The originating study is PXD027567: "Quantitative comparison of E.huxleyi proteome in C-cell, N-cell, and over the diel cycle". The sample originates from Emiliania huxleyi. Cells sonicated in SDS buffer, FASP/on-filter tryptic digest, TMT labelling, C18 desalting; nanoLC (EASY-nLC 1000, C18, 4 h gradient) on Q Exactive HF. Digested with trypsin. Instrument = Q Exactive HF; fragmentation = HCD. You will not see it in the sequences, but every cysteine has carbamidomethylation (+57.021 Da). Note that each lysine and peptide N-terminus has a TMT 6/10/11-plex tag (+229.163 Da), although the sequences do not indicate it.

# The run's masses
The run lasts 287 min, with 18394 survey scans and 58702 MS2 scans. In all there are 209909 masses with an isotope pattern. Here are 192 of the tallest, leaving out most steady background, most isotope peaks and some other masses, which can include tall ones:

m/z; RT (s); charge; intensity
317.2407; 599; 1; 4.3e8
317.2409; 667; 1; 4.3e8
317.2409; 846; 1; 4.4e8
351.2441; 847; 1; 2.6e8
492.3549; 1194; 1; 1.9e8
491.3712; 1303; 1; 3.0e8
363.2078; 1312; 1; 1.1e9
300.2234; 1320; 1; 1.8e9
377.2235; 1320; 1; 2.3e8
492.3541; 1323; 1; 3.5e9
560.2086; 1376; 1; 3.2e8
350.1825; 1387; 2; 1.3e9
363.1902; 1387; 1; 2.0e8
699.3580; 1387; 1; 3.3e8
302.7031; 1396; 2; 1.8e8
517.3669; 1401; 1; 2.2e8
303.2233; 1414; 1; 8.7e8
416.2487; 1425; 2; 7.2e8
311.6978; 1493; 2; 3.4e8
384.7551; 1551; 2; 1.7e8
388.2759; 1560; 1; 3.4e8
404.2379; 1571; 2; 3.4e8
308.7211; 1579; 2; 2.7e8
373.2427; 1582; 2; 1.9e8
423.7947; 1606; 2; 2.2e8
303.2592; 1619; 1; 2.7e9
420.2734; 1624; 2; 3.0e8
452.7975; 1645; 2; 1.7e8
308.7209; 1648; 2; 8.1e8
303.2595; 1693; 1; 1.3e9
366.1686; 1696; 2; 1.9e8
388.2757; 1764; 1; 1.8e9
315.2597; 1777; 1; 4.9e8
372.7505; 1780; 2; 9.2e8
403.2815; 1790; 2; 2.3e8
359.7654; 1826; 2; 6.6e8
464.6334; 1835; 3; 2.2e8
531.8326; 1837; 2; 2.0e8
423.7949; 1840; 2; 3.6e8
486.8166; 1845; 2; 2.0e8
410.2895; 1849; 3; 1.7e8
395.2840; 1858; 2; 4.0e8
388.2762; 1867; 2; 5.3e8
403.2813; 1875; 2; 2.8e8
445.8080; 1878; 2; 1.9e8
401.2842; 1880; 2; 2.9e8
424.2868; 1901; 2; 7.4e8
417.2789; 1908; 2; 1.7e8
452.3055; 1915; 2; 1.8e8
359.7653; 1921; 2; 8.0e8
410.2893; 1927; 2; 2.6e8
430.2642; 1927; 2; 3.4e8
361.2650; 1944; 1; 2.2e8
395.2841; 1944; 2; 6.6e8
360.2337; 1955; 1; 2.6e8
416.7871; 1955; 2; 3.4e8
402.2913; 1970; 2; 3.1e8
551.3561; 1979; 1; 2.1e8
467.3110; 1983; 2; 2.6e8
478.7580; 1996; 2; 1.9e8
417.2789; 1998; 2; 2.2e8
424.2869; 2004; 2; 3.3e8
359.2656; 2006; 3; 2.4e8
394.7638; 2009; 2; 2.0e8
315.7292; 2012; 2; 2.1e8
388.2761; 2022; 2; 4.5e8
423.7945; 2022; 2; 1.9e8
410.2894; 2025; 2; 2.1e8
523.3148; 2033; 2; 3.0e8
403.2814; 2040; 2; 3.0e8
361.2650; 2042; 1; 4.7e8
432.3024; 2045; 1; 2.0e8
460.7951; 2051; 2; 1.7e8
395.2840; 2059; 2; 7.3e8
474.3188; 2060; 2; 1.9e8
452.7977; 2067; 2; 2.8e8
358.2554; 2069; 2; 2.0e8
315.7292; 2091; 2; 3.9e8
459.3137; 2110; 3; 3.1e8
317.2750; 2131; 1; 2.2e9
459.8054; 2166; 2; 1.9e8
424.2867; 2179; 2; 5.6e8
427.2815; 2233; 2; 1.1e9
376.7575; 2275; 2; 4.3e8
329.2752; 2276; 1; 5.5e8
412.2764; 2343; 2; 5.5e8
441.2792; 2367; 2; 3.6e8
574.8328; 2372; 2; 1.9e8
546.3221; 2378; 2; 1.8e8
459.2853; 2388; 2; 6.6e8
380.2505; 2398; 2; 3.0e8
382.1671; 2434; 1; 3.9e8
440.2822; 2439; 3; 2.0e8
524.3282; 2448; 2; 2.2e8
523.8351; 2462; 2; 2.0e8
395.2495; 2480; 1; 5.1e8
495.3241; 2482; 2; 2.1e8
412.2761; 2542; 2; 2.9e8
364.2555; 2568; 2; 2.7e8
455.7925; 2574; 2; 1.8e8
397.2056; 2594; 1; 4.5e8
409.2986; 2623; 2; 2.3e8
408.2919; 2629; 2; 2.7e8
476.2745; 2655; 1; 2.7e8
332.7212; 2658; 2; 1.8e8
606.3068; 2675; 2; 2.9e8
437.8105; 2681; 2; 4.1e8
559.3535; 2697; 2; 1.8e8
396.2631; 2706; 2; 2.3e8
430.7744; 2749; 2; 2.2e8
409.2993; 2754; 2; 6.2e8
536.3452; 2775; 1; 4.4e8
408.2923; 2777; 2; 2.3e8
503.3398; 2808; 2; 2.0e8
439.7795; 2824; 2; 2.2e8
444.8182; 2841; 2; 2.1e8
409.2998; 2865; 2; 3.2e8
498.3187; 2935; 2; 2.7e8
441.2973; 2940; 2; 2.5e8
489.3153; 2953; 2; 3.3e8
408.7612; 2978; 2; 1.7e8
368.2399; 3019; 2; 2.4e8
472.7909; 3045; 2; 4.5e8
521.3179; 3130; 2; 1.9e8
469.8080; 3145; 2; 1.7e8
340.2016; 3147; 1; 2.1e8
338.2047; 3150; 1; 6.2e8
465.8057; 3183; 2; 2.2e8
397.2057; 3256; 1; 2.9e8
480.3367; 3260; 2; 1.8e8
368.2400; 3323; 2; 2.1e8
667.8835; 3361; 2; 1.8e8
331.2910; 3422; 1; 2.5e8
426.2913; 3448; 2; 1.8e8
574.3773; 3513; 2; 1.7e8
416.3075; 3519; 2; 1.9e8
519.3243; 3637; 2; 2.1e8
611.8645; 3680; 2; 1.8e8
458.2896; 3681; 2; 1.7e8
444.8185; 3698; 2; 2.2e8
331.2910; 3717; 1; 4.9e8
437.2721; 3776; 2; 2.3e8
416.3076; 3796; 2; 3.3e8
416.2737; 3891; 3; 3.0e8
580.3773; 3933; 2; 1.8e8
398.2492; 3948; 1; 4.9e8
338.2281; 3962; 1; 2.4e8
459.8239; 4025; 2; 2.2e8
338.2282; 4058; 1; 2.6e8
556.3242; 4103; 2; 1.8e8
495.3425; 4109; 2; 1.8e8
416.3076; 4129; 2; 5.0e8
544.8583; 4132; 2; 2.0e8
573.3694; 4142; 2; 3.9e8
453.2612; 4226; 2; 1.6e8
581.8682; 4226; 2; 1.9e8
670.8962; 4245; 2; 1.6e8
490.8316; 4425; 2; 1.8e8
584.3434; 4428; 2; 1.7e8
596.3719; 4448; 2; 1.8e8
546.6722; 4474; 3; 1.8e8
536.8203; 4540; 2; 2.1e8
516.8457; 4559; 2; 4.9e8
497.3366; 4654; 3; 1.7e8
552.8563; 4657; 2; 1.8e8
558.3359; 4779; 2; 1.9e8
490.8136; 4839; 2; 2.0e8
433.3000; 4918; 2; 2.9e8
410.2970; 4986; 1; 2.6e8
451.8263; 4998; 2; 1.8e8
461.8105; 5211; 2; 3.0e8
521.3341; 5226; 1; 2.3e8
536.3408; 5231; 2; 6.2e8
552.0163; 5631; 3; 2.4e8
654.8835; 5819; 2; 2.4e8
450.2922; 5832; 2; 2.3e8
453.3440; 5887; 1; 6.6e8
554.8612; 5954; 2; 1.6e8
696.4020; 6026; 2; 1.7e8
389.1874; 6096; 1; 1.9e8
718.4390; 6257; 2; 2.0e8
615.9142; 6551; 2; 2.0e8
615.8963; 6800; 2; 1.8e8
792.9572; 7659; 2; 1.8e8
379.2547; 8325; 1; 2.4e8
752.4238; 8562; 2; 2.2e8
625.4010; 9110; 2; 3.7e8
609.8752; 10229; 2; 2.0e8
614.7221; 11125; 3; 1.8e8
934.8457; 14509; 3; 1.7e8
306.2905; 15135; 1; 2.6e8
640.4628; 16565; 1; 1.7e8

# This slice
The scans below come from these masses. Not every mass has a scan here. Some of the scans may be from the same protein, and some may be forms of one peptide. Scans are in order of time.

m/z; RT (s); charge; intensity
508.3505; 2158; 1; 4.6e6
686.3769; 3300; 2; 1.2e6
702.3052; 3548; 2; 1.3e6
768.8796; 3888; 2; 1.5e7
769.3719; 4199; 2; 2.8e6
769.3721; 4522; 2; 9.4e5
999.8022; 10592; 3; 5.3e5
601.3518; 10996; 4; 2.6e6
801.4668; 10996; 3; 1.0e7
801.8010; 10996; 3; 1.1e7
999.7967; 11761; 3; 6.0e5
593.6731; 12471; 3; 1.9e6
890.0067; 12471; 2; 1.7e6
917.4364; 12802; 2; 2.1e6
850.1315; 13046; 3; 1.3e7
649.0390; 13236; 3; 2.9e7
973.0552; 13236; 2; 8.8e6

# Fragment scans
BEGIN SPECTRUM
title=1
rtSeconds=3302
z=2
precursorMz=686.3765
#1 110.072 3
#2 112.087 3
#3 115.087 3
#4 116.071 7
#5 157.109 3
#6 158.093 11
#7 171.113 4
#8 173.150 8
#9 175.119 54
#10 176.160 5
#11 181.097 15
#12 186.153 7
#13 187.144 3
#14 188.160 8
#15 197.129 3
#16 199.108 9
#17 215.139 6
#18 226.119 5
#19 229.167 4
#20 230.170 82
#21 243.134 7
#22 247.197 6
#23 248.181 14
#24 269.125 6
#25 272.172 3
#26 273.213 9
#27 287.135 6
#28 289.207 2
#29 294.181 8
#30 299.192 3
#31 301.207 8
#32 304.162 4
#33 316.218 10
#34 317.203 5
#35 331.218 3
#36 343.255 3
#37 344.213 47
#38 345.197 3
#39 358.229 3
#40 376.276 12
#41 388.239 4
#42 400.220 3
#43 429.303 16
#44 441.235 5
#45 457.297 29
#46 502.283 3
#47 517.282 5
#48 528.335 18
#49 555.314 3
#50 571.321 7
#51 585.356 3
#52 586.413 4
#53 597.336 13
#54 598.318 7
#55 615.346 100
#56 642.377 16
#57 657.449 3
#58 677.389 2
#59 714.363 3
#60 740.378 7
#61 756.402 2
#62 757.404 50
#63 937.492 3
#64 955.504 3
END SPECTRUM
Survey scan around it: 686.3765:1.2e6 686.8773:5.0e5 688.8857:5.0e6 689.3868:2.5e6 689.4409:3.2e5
Labelled peaks: y1 +R = 175.119, y2 +E = 304.162, y5 +PTI = 615.346, b1 +N = 344.213, b2 +L = 457.297, b3 +A = 528.335, b4 +N = 642.377, b5 +D = 757.404, b7 +PT = 955.504, y1-H2O = 157.109, y1-NH3 = 158.093, y2-NH3 = 287.135, y3-NH3 = 400.220, y5-H2O = 597.336, y5-NH3 = 598.318, b5-NH3 = 740.378, b7-H2O = 937.492, a1 = 316.218, a2 = 429.303, internal PT-CO = 171.113, internal PT-H2O = 181.097, internal TI-CO = 187.144, internal TI-H2O = 197.129, internal PT = 199.108, internal TI = 215.139, internal IE = 243.134, internal PTIE = 441.235, immonium R-NH3 = 112.087, intact tag = 230.170
ID: NLANDPTIER - 0.99
Source protein: Vacuolar proton pump subunit B (ATPVB, R1ESF0)

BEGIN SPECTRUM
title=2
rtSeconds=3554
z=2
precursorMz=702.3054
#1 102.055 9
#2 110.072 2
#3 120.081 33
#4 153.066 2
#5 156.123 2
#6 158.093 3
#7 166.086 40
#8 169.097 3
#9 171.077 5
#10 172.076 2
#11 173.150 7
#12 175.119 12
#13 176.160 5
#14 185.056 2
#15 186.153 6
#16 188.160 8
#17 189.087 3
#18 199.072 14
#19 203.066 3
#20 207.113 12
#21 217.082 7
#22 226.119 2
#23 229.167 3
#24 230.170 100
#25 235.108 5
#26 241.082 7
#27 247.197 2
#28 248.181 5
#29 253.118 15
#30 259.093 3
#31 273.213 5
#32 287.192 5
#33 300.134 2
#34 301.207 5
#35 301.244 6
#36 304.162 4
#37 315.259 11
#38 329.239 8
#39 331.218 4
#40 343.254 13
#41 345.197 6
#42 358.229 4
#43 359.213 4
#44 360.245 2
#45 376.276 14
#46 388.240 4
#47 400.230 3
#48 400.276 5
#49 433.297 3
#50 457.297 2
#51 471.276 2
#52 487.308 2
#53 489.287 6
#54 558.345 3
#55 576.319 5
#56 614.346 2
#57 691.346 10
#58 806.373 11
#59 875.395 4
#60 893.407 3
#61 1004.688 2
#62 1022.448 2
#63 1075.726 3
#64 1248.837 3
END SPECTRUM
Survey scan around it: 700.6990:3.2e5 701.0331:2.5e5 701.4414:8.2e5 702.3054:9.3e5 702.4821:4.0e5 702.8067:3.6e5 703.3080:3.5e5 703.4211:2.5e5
Labelled peaks: y1 +F = 166.086, y2 +S = 253.118, b1 +G = 287.192, b2 +T = 388.240, b3 +T = 489.287, b4 +S = 576.319, b5 +D = 691.346, b6 +D = 806.373, b7 +S = 893.407, b8 +E = 1022.448, y2-H2O = 235.108, b3-H2O = 471.276, b7-H2O = 875.395, a2 = 360.245, immonium E = 102.055, immonium F = 120.081, intact tag = 230.170
ID: GTTSDDSEESF - 0.99
Source protein: Vacuolar proton pump subunit B (ATPVB, R1ESF0)

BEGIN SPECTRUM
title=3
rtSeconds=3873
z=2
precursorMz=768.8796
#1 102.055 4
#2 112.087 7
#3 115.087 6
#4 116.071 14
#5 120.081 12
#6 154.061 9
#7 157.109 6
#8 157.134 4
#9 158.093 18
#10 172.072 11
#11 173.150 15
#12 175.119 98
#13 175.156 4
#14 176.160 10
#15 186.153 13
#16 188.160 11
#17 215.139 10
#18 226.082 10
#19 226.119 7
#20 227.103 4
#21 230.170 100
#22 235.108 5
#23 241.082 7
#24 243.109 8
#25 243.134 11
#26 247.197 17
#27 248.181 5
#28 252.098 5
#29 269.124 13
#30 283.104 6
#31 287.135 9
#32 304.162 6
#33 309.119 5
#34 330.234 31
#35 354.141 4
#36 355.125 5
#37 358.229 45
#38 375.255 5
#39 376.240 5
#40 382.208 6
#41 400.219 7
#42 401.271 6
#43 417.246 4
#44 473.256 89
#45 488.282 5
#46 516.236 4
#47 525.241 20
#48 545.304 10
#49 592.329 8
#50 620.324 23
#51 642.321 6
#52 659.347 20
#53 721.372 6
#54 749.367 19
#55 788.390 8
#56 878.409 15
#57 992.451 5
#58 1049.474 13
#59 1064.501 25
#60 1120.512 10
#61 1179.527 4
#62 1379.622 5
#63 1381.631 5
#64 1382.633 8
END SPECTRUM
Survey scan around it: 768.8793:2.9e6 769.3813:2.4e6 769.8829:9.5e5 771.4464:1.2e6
Labelled peaks: y1 +R = 175.119, y2 +E = 304.162, y3 +L = 417.246, y4 +A = 488.282, y5 +G = 545.304, y6 +N = 659.347, y7 +E = 788.390, y9 +FE = 1064.501, y10 +D = 1179.527, b1 +Q = 358.229, b2 +D = 473.256, b3 +F = 620.324, b4 +E = 749.367, b5 +E = 878.409, b6 +N = 992.451, b7 +G = 1049.474, b8 +A = 1120.512, y1-H2O = 157.109, y1-NH3 = 158.093, y2-NH3 = 287.135, y3-NH3 = 400.219, y6-NH3 = 642.321, a1 = 330.234, a3 = 592.329, a4 = 721.372, internal NG = 172.072, internal LE-CO = 215.139, internal NGA = 243.109, internal LE = 243.134, immonium E = 102.055, immonium R-NH3 = 112.087, immonium F = 120.081, intact tag = 230.170
ID: QDFEENGALER - 0.99
Source protein: Vacuolar proton pump subunit B (ATPVB, R1ESF0)

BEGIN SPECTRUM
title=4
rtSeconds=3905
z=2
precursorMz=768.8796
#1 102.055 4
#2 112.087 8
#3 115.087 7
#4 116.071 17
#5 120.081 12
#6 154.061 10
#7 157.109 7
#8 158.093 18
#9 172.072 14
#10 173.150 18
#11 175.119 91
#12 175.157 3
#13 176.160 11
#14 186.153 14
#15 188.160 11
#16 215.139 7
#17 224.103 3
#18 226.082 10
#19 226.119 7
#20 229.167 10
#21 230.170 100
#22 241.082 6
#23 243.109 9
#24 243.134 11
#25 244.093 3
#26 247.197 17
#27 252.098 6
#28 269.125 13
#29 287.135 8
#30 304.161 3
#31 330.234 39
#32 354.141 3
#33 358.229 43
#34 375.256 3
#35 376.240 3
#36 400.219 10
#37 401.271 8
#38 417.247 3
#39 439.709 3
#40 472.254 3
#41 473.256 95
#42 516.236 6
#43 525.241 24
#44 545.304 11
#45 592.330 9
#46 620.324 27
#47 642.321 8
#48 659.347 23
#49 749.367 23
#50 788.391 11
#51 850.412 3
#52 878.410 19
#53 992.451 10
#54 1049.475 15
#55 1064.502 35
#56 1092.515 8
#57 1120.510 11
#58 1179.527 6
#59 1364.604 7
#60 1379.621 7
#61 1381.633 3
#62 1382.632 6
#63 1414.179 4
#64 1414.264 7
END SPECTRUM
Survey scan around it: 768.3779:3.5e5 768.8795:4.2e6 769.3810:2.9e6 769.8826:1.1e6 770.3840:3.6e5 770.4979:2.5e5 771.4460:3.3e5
The same precursor as scan 3. The peaks in common include scan 3's y1, y2, y3, y5, y6, y7, y9 and y10.
Labelled peaks: y1 +R = 175.119, y2 +E = 304.161, y3 +L = 417.247, y5 +GA = 545.304, y6 +N = 659.347, y7 +E = 788.391, y9 +FE = 1064.502, y10 +D = 1179.527, b1 +Q = 358.229, b2 +D = 473.256, b3 +F = 620.324, b4 +E = 749.367, b5 +E = 878.410, b6 +N = 992.451, b7 +G = 1049.475, b8 +A = 1120.510, y1-H2O = 157.109, y1-NH3 = 158.093, y2-NH3 = 287.135, y3-NH3 = 400.219, y6-NH3 = 642.321, a1 = 330.234, a3 = 592.330, a5 = 850.412, a8 = 1092.515, internal NG = 172.072, internal LE-CO = 215.139, internal EN-H2O = 226.082, internal NGA = 243.109, internal LE = 243.134, internal EN = 244.093, immonium E = 102.055, immonium R-NH3 = 112.087, immonium F = 120.081, intact tag = 230.170
ID: QDFEENGALER - 0.99
Source protein: Vacuolar proton pump subunit B (ATPVB, R1ESF0)

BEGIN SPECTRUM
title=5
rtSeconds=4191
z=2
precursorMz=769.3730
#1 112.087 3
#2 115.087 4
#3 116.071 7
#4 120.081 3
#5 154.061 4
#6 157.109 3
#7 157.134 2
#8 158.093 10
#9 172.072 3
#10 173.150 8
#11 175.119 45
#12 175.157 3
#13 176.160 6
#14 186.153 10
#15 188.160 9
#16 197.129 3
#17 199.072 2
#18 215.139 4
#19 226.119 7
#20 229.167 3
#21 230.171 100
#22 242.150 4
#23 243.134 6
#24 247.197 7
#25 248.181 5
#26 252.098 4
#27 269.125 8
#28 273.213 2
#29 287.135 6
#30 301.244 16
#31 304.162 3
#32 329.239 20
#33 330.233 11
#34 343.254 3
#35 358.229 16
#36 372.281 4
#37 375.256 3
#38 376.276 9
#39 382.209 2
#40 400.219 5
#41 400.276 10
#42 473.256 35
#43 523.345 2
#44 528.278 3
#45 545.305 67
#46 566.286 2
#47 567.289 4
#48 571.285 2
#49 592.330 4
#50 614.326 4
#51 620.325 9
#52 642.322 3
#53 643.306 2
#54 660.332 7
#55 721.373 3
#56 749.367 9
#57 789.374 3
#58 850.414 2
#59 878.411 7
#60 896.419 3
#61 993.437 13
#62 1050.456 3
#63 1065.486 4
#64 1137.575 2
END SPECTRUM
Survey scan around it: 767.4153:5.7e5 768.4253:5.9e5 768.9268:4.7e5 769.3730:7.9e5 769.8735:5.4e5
Relative to scan 3, the neutral mass is about 0.99 Da heavier. Shared peaks include scan 3's b1, b2, b3, b4, b5, y1, y2 and y5. Moved by the same mass: scan 3's b6 to 993.437, b7 to 1050.456, y6 to 660.332, y7 to 789.374, y9 to 1065.486.
Labelled peaks: y1 +R = 175.119, y2 +E = 304.162, y5 +GAL = 545.305, y6 +N[+0.9840] = 660.332, y7 +E = 789.374, y9 +FE = 1065.486, b1 +Q = 358.229, b2 +D = 473.256, b3 +F = 620.325, b4 +E = 749.367, b5 +E = 878.411, b6 +N[+0.9840] = 993.437, b7 +G = 1050.456, y1-H2O = 157.109, y1-NH3 = 158.093, y2-NH3 = 287.135, y3-NH3 = 400.219, y5-NH3 = 528.278, y6-H2O = 642.322, y6-NH3 = 643.306, a1 = 330.233, a3 = 592.330, a4 = 721.373, a5 = 850.414, internal LE-CO = 215.139, internal GAL = 242.150, internal LE = 243.134, immonium R-NH3 = 112.087, immonium F = 120.081, intact tag = 230.171
ID: QDFEEN[+0.9840]GALER - 0.99
Source protein: Vacuolar proton pump subunit B (ATPVB, R1ESF0)

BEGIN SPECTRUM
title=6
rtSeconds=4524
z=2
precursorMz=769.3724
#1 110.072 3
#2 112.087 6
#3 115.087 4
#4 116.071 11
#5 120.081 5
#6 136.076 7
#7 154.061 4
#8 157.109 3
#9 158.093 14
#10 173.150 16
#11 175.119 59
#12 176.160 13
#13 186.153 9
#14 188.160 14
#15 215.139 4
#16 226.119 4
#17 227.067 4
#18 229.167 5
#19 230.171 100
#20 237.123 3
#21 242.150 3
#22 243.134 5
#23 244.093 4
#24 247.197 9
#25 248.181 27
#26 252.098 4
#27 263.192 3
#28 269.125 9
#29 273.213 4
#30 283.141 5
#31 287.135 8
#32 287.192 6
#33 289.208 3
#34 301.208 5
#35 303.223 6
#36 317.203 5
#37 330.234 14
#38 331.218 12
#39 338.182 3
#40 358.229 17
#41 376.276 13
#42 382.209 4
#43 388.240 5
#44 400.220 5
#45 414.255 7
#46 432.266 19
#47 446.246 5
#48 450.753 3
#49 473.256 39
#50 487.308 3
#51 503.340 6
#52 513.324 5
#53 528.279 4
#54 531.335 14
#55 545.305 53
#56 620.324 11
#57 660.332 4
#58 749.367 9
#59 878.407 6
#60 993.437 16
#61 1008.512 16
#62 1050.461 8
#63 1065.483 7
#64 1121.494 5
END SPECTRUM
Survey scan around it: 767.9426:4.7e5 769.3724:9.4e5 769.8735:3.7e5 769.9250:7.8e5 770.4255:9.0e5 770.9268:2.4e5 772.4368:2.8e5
The same precursor as scan 5, but 6 min later. Recurring here: scan 5's b4, b5, b6, b7, y1, y5, y6 and y9.
Labelled peaks: y1 +R = 175.119, y5 = 545.305, y6 +N[+0.9840] = 660.332, y9 +FEE = 1065.483, b1 +Q = 358.229, b2 +D = 473.256, b3 +F = 620.324, b4 +E = 749.367, b5 +E = 878.407, b6 +N[+0.9840] = 993.437, b7 +G = 1050.461, b8 +A = 1121.494, y1-H2O = 157.109, y1-NH3 = 158.093, y2-NH3 = 287.135, y3-NH3 = 400.220, y5-NH3 = 528.279, a1 = 330.234, internal GAL = 242.150, internal N[+0.9840]GA = 244.093, immonium R-NH3 = 112.087, immonium F = 120.081, intact tag = 230.171
ID: QDFEEN[+0.9840]GALER - 0.99
Source protein: Vacuolar proton pump subunit B (ATPVB, R1ESF0)

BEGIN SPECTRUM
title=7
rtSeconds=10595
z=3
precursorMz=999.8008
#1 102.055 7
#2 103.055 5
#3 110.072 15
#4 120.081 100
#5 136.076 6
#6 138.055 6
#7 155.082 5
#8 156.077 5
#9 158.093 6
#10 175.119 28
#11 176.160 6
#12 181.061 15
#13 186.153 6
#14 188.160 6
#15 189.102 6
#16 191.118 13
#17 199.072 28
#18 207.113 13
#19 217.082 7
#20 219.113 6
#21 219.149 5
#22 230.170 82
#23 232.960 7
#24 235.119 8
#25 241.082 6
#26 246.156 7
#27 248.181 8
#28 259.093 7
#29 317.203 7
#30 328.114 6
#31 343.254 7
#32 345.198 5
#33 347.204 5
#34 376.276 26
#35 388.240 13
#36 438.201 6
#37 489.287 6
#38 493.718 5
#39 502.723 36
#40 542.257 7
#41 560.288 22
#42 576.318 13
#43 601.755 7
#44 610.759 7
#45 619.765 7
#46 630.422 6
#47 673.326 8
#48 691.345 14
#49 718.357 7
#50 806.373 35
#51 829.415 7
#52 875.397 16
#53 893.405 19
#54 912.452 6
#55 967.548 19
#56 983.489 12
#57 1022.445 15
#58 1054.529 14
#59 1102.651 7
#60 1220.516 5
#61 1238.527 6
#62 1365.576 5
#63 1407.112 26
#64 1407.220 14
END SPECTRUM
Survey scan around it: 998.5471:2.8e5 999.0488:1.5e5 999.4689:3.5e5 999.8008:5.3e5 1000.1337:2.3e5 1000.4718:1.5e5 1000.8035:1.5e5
Against scan 2, the neutral mass is about 1593.78 Da heavier. Recurring here: that scan's b2, b3, b4, b5, b6, b7 and b8.
Labelled peaks: y1 +R = 175.119, y2 +A = 246.156, y3 +T = 347.204, b2 +GT = 388.240, b3 +T = 489.287, b4 +S = 576.318, b5 +D = 691.345, b6 +D = 806.373, b7 +S = 893.405, b8 +E = 1022.445, b10 +ES = 1238.527, y1-NH3 = 158.093, y6-CH4SO = 673.326, y8-CH4SO = 829.415, y8-H2O++ = 438.201, b7-H2O = 875.397, b10-H2O = 1220.516, immonium E = 102.055, immonium F = 120.081, intact tag = 230.170
ID: GTTSDDSEESFAIVFAAM[+15.9949]GVNM[+15.9949]ETAR - 0.90
Source protein: Vacuolar proton pump subunit B (ATPVB, R1ESF0)

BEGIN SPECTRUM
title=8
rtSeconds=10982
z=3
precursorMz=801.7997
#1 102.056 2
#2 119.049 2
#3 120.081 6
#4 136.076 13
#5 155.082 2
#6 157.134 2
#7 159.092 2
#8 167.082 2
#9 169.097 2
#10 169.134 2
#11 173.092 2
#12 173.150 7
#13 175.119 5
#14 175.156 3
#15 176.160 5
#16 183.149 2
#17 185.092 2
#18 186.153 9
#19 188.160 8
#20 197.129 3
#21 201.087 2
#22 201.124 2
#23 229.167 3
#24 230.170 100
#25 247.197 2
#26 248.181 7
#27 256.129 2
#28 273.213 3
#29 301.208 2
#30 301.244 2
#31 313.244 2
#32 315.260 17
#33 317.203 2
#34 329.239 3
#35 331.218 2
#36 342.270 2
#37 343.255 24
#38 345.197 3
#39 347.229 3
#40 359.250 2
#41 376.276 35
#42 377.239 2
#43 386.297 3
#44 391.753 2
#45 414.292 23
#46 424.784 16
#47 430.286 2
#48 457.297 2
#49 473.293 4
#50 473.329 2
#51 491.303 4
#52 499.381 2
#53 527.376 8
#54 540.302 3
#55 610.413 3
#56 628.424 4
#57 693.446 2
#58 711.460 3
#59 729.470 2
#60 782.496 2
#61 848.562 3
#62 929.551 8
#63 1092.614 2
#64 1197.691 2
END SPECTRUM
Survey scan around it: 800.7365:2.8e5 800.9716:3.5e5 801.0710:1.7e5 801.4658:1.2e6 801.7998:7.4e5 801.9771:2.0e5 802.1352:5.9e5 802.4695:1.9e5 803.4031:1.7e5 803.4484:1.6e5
Labelled peaks: y1 +K = 376.276, y2 +D = 491.303, y3 +K = 848.562, y3++ = 424.784, y6 +AYD = 1197.691, b1 +I = 343.255, b2 +A = 414.292, b3 +L = 527.376, b4 +T = 628.424, b5 +T = 729.470, b7 +AE = 929.551, b8 +Y = 1092.614, y1-NH3 = 359.250, y2-H2O = 473.293, b4-H2O = 610.413, b5-H2O = 711.460, b6-H2O = 782.496, a1 = 315.260, a2 = 386.297, a3 = 499.381, internal TA-H2O = 155.082, internal TA = 173.092, internal AE = 201.087, immonium E = 102.056, immonium Y = 136.076, intact tag = 230.170
ID: IALTTAEYLAYDKDK with an M+1 precursor - 0.99
Source protein: Vacuolar proton pump subunit B (ATPVB, R1ESF0)

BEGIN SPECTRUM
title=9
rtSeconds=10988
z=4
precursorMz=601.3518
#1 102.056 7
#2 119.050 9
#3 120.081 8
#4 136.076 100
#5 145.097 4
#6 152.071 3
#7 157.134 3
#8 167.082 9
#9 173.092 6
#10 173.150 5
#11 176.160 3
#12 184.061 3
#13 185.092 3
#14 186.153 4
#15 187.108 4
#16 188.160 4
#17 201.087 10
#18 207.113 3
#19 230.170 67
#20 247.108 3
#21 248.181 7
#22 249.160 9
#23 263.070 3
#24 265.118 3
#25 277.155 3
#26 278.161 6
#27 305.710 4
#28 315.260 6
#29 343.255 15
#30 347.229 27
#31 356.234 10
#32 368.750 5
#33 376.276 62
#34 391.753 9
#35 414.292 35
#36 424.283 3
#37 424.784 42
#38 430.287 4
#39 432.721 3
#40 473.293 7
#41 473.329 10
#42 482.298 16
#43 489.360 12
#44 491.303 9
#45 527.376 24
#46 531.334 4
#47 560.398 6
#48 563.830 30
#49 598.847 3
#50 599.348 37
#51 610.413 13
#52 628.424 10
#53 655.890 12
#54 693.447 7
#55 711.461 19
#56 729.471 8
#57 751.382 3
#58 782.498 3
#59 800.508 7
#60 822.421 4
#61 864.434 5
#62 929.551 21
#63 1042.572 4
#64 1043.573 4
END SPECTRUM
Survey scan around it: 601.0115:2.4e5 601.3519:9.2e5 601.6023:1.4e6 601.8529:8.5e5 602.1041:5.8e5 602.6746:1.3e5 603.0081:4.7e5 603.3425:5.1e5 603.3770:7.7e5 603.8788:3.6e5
Labelled peaks: y1 +K = 376.276, y2 +D = 491.303, y3++ +K = 424.784, y4++ +D = 482.298, y5++ +Y = 563.830, y6++ +A = 599.348, y7++ +L = 655.890, b1 +I = 343.255, b2 +A = 414.292, b3 +L = 527.376, b4 +T = 628.424, b5 +T = 729.471, b6 +A = 800.508, b7 +E = 929.551, y2-H2O = 473.293, b4-H2O = 610.413, b5-H2O = 711.461, b6-H2O = 782.498, a1 = 315.260, internal TA-CO = 145.097, internal TA = 173.092, internal AE = 201.087, internal YL-CO = 249.160, internal YL = 277.155, internal YDKD = 751.382, immonium E = 102.056, immonium Y = 136.076, intact tag = 230.170
ID: IALTTAEYLAYDKDK - 0.99
Source protein: Vacuolar proton pump subunit B (ATPVB, R1ESF0)

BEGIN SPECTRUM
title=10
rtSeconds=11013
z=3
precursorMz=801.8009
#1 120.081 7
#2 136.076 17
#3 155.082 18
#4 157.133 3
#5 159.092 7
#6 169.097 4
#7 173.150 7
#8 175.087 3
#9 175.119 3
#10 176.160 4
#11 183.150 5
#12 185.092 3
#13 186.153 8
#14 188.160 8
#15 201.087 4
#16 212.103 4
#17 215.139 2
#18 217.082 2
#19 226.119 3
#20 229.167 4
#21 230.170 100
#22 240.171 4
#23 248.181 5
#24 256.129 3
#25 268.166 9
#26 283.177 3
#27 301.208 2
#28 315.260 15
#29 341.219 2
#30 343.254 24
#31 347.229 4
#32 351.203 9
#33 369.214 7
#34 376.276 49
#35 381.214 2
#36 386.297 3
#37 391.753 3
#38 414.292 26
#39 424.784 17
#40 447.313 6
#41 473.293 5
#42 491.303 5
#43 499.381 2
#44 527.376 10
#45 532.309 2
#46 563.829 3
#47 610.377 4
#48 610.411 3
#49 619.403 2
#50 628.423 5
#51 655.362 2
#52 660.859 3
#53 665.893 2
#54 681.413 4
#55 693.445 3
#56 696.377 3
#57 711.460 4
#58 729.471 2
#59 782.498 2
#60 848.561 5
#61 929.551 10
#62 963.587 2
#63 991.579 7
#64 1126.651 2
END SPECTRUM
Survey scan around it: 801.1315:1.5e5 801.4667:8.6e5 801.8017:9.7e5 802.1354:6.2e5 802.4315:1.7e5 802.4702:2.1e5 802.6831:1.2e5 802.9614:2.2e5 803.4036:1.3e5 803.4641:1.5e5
Labelled peaks: y1 +K = 376.276, y2 +D = 491.303, y3 +K = 848.561, y3++ = 424.784, y4 +D = 963.587, y5 +Y = 1126.651, y5++ = 563.829, b1 +I = 343.254, b2 +A = 414.292, b3 +L = 527.376, b4 +T = 628.423, b5 +T = 729.471, b7 +AE = 929.551, y2-H2O = 473.293, b4-H2O = 610.411, b5-H2O = 711.460, b6-H2O = 782.498, a1 = 315.260, a2 = 386.297, a3 = 499.381, internal AE = 201.087, internal LT = 215.139, immonium Y = 136.076, intact tag = 230.170
ID: IALTTAEYLAYDKDK with an M+1 precursor - 0.99
Source protein: Vacuolar proton pump subunit B (ATPVB, R1ESF0)

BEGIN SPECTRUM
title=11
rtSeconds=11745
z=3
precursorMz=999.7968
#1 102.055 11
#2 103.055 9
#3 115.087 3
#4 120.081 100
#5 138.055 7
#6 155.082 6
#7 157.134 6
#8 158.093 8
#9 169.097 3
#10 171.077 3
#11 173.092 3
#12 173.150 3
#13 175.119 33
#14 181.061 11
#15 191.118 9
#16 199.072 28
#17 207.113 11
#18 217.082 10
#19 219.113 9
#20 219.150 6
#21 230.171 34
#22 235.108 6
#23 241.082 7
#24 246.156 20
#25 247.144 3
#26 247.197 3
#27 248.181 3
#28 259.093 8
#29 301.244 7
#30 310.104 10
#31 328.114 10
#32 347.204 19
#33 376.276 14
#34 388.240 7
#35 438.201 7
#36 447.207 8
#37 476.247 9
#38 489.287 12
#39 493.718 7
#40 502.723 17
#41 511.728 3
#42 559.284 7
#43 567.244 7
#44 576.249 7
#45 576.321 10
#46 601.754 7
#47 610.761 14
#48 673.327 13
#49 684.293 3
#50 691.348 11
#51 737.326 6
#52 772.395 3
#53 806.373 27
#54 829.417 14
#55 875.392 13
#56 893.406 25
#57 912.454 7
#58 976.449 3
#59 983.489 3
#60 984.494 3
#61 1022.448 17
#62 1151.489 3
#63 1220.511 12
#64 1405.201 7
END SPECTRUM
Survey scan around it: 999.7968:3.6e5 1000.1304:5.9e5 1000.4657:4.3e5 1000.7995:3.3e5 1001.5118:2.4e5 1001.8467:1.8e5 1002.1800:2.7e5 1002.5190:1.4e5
Same precursor as scan 7, but 19 min later. Recurring here: that scan's b4, b5, b6, b7, b8, y1, y2 and y3.
Labelled peaks: y1 +R = 175.119, y2 +A = 246.156, y3 +T = 347.204, y4 +E = 476.247, y6 +NM[+15.9949] = 737.326, y8++ +GV = 447.207, b2 +GT = 388.240, b3 +T = 489.287, b4 +S = 576.321, b5 +D = 691.348, b6 +D = 806.373, b7 +S = 893.406, b8 +E = 1022.448, b9 +E = 1151.489, y1-NH3 = 158.093, y5-CH4SO = 559.284, y6-CH4SO = 673.327, y7-CH4SO = 772.395, y8-CH4SO = 829.417, y8-H2O++ = 438.201, y9-CH4SO = 976.449, y9-H2O++ = 511.728, b7-H2O = 875.392, b10-H2O = 1220.511, internal TA-H2O = 155.082, internal TA = 173.092, internal FA-CO = 191.118, internal SE-H2O = 199.072, internal SF-CO = 207.113, internal SE = 217.082, internal FA = 219.113, internal VF-CO = 219.150, internal SF = 235.108, internal EE-H2O = 241.082, internal VF = 247.144, internal EE = 259.093, immonium E = 102.055, immonium F = 120.081, intact tag = 230.171
ID: GTTSDDSEESFAIVFAAM[+15.9949]GVNM[+15.9949]ETAR - 0.99
Source protein: Vacuolar proton pump subunit B (ATPVB, R1ESF0)

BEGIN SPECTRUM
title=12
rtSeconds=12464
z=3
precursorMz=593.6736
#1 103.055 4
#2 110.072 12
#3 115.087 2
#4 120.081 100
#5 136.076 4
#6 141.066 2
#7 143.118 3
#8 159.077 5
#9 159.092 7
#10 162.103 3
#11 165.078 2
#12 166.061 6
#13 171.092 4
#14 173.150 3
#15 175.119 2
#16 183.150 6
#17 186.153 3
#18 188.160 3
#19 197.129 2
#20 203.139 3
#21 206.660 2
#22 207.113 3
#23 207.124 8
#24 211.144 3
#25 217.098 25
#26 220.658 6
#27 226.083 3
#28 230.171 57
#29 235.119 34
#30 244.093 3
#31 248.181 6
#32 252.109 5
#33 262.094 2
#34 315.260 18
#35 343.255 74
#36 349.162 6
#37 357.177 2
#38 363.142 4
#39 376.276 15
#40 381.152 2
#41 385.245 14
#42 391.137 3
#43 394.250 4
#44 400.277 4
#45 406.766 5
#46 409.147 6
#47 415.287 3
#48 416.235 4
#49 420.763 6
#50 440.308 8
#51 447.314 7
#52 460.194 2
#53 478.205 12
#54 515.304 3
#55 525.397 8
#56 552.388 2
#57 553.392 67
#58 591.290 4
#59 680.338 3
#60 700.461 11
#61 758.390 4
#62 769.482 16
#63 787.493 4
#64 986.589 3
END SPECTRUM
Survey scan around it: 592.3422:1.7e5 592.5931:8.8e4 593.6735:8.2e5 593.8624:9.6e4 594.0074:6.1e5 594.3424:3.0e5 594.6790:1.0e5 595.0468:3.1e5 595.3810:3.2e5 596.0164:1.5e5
Labelled peaks: y2 +IA = 203.139, y6 = 680.338, b1 +I = 343.255, b2 +P = 440.308, b3 +L = 553.392, b4 +F = 700.461, b5 +S = 787.493, b8 +AAG = 986.589, b5-H2O = 769.482, a1 = 315.260, a3 = 525.397, internal SA-H2O = 141.066, internal SA = 159.077, internal PL-CO = 183.150, internal PH-CO = 207.124, internal PL = 211.144, internal NE-H2O = 226.083, internal PH = 235.119, internal NE = 244.093, internal HN = 252.109, internal PHN = 349.162, internal NEI = 357.177, internal HNE-H2O = 363.142, internal HNE = 381.152, internal PHNE = 478.205, internal PHNEI = 591.290, immonium H = 110.072, immonium F = 120.081, intact tag = 230.171
ID: IPLFSAAGLPHNEIA - 0.99
Source protein: Vacuolar proton pump subunit B (ATPVB, R1ESF0)

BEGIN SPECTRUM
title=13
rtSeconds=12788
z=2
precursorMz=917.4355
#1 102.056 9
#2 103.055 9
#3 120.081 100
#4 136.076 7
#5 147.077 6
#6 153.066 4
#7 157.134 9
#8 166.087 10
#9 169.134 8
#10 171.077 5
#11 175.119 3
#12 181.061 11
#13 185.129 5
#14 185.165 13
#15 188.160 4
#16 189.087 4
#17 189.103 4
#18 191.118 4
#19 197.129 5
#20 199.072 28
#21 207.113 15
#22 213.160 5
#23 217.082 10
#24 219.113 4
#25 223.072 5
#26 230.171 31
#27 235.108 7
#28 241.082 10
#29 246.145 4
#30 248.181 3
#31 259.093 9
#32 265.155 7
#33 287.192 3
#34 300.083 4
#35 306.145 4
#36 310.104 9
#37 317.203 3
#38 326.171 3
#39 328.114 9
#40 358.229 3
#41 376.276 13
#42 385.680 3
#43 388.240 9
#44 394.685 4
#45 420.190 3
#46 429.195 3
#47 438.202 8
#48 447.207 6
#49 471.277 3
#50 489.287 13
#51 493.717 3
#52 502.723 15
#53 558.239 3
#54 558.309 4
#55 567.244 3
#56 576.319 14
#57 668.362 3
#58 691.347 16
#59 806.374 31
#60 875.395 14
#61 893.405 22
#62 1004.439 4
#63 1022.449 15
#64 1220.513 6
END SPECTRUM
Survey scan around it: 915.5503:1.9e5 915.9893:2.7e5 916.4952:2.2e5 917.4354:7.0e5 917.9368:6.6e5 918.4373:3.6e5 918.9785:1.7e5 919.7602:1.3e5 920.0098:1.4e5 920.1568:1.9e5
Compared with scan 2, this peptide measures about 430.26 Da heavier. The peaks in common include scan 2's b2, b3, b4, b5, b6, b7, b8 and y1.
Labelled peaks: y1 +F = 166.087, y2 +V = 265.155, b1 +G = 287.192, b2 +T = 388.240, b3 +T = 489.287, b4 +S = 576.319, b5 +D = 691.347, b6 +D = 806.374, b7 +S = 893.405, b8 +E = 1022.449, b3-H2O = 471.277, b4-H2O = 558.309, b7-H2O = 875.395, b8-H2O = 1004.439, b10-H2O = 1220.513, internal AI-CO = 157.134, internal TS-H2O = 171.077, internal AI = 185.129, internal IV-CO = 185.165, internal TS = 189.087, internal FA-CO = 191.118, internal SE-H2O = 199.072, internal SF-CO = 207.113, internal IV = 213.160, internal SE = 217.082, internal FA = 219.113, internal SF = 235.108, internal EE-H2O = 241.082, internal EE = 259.093, internal SFA = 306.145, immonium E = 102.056, immonium F = 120.081, intact tag = 230.171
ID: GTTSDDSEESFAIVF - 0.99
Source protein: Vacuolar proton pump subunit B (ATPVB, R1ESF0)

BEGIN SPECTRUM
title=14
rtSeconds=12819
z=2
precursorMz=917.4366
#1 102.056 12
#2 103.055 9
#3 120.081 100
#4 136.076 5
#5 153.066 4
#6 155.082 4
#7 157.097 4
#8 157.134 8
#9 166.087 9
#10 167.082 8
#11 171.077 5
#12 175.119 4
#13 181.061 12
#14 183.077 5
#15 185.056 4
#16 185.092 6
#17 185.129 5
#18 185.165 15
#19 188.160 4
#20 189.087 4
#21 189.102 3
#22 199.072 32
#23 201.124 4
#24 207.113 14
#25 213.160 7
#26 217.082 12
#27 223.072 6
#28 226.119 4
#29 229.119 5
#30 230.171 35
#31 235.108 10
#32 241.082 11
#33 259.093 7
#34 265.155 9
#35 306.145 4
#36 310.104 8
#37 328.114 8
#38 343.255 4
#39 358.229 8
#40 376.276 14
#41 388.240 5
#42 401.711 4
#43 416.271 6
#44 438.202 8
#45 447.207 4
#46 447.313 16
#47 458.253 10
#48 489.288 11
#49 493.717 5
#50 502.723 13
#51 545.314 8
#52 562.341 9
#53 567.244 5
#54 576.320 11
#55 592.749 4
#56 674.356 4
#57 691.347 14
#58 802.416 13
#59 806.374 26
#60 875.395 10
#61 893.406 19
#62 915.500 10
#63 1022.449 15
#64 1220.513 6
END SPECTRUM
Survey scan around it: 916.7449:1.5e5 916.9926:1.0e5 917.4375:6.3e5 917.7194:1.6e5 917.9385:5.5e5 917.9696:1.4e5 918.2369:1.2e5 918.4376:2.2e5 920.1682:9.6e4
Same precursor as scan 13. The peaks in common include scan 13's b3, b4, b5, b6, b7, b8, y1 and y2.
Labelled peaks: y1 +F = 166.087, y2 +V = 265.155, b2 +GT = 388.240, b3 +T = 489.288, b4 +S = 576.320, b5 +D = 691.347, b6 +D = 806.374, b7 +S = 893.406, b8 +E = 1022.449, b7-H2O = 875.395, b10-H2O = 1220.513, internal SFA = 306.145, immonium E = 102.056, immonium F = 120.081, intact tag = 230.171
ID: GTTSDDSEESFAIVF - 0.99
Source protein: Vacuolar proton pump subunit B (ATPVB, R1ESF0)

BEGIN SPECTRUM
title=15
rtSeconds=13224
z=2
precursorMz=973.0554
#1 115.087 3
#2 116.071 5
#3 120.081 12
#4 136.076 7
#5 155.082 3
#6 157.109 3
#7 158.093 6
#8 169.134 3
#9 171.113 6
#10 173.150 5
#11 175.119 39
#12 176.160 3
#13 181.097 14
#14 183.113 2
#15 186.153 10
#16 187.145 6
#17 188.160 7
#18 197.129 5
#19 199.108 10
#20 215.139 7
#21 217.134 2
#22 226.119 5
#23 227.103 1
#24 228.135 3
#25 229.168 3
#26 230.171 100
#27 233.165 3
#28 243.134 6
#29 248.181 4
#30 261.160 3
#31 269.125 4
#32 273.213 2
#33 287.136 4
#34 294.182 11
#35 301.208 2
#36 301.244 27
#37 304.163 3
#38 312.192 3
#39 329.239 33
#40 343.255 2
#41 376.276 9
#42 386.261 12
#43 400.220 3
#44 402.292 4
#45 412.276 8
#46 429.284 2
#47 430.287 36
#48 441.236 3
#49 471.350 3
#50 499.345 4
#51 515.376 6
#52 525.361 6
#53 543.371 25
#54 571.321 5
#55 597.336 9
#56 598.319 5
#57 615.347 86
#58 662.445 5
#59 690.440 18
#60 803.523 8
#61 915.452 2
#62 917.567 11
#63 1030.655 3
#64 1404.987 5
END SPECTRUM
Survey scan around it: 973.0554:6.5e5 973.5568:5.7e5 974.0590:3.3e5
Relative to scan 1, this peptide measures about 573.36 Da heavier. Recurring here: scan 1's y1, y2 and y5. Moved by the same mass: scan 1's b1 to 917.567 (b6 here), b2 to 1030.655 (b7 here).
Labelled peaks: y1 +R = 175.119, y2 +E = 304.163, y5 +PTI = 615.347, y8 +AND = 915.452, b1 +V = 329.239, b2 +T = 430.287, b3 +L = 543.371, b4 +F = 690.440, b5 +L = 803.523, b6 +N = 917.567, b7 +L = 1030.655, y1-H2O = 157.109, y1-NH3 = 158.093, y2-NH3 = 287.136, y3-NH3 = 400.220, y5-H2O = 597.336, y5-NH3 = 598.319, b2-H2O = 412.276, b3-H2O = 525.361, a1 = 301.244, a2 = 402.292, a3 = 515.376, a4 = 662.445, internal PT-CO = 171.113, internal PT-H2O = 181.097, internal TL-CO = 187.145, internal TL-H2O = 197.129, internal PT = 199.108, internal TL = 215.139, internal LN = 228.135, internal LF-CO = 233.165, internal IE = 243.134, internal LF = 261.160, internal PTI-H2O = 294.182, internal PTI = 312.192, internal PTIE = 441.236, immonium F = 120.081, intact tag = 230.171
ID: VTLFLNLANDPTIER - 0.99
Source protein: Vacuolar proton pump subunit B (ATPVB, R1ESF0)

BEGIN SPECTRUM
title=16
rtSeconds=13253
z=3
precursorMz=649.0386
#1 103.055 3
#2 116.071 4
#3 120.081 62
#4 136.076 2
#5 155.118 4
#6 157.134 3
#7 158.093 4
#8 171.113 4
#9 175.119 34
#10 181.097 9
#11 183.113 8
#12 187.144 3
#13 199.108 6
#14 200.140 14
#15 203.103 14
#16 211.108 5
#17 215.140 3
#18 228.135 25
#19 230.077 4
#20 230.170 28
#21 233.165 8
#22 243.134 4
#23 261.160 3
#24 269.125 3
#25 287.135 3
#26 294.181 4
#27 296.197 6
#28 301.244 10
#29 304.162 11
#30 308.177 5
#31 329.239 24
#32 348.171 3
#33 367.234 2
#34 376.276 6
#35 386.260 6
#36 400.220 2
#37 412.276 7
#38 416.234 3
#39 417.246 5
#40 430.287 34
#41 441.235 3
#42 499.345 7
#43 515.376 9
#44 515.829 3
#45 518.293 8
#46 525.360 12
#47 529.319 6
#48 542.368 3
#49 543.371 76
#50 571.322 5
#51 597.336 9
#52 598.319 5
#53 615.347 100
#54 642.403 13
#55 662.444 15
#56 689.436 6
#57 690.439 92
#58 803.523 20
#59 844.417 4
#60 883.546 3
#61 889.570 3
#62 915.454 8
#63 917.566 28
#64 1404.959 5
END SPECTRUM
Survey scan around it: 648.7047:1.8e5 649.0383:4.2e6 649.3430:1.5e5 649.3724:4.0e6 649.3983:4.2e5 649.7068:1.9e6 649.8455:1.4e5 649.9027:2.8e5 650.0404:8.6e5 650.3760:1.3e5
Same neutral mass as scan 15, in a different charge state and at about the same time. Recurring here: that scan's b3, b4, b5, b6, y1, y2, y5 and y8.
Labelled peaks: y1 +R = 175.119, y2 +E = 304.162, y3 +I = 417.246, y4 +T = 518.293, y5 +P = 615.347, y5++ = 308.177, y7 +ND = 844.417, y8 +A = 915.454, b1 +V = 329.239, b2 +T = 430.287, b3 +L = 543.371, b4 +F = 690.439, b5 +L = 803.523, b6 +N = 917.566, y1-NH3 = 158.093, y2-NH3 = 287.135, y3-NH3 = 400.220, y5-H2O = 597.336, y5-NH3 = 598.319, b2-H2O = 412.276, b3-H2O = 525.360, a1 = 301.244, a3 = 515.376, a4 = 662.444, a6 = 889.570, internal PT-CO = 171.113, internal PT-H2O = 181.097, internal TL-CO = 187.144, internal PT = 199.108, internal LN-CO = 200.140, internal TL = 215.140, internal LN = 228.135, internal ND = 230.077, internal LF-CO = 233.165, internal IE = 243.134, internal LF = 261.160, internal PTIE = 441.235, immonium F = 120.081, intact tag = 230.170
ID: VTLFLNLANDPTIER - 0.99
Source protein: Vacuolar proton pump subunit B (ATPVB, R1ESF0)

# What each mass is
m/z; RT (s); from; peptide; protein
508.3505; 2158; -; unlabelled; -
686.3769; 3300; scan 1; NLANDPTIER; ATPVB
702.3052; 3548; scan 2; GTTSDDSEESF; ATPVB
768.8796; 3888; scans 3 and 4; QDFEENGALER; ATPVB
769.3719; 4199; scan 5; QDFEEN[+0.9840]GALER; ATPVB
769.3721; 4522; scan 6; QDFEEN[+0.9840]GALER; ATPVB
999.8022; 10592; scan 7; GTTSDDSEESFAIVFAAM[+15.9949]GVNM[+15.9949]ETAR; ATPVB
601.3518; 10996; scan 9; IALTTAEYLAYDKDK; ATPVB
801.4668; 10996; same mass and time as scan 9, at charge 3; IALTTAEYLAYDKDK; ATPVB
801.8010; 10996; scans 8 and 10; IALTTAEYLAYDKDK with an M+1 precursor; ATPVB
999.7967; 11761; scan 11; GTTSDDSEESFAIVFAAM[+15.9949]GVNM[+15.9949]ETAR; ATPVB
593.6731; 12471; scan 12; IPLFSAAGLPHNEIA; ATPVB
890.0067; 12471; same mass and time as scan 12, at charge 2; IPLFSAAGLPHNEIA; ATPVB
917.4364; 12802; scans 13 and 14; GTTSDDSEESFAIVF; ATPVB
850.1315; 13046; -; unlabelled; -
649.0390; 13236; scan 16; VTLFLNLANDPTIER; ATPVB
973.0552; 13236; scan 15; VTLFLNLANDPTIER; ATPVB

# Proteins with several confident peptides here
- Scans 1, 2, 3, 4, 5, 6, 7, 8, 9, 10, 11, 12, 13, 14, 15 and 16: 8 peptides of Vacuolar proton pump subunit B (ATPVB, R1ESF0). These scans cover residues 163-177, 193-218, 222-247 and 253-267 of its 484 residues.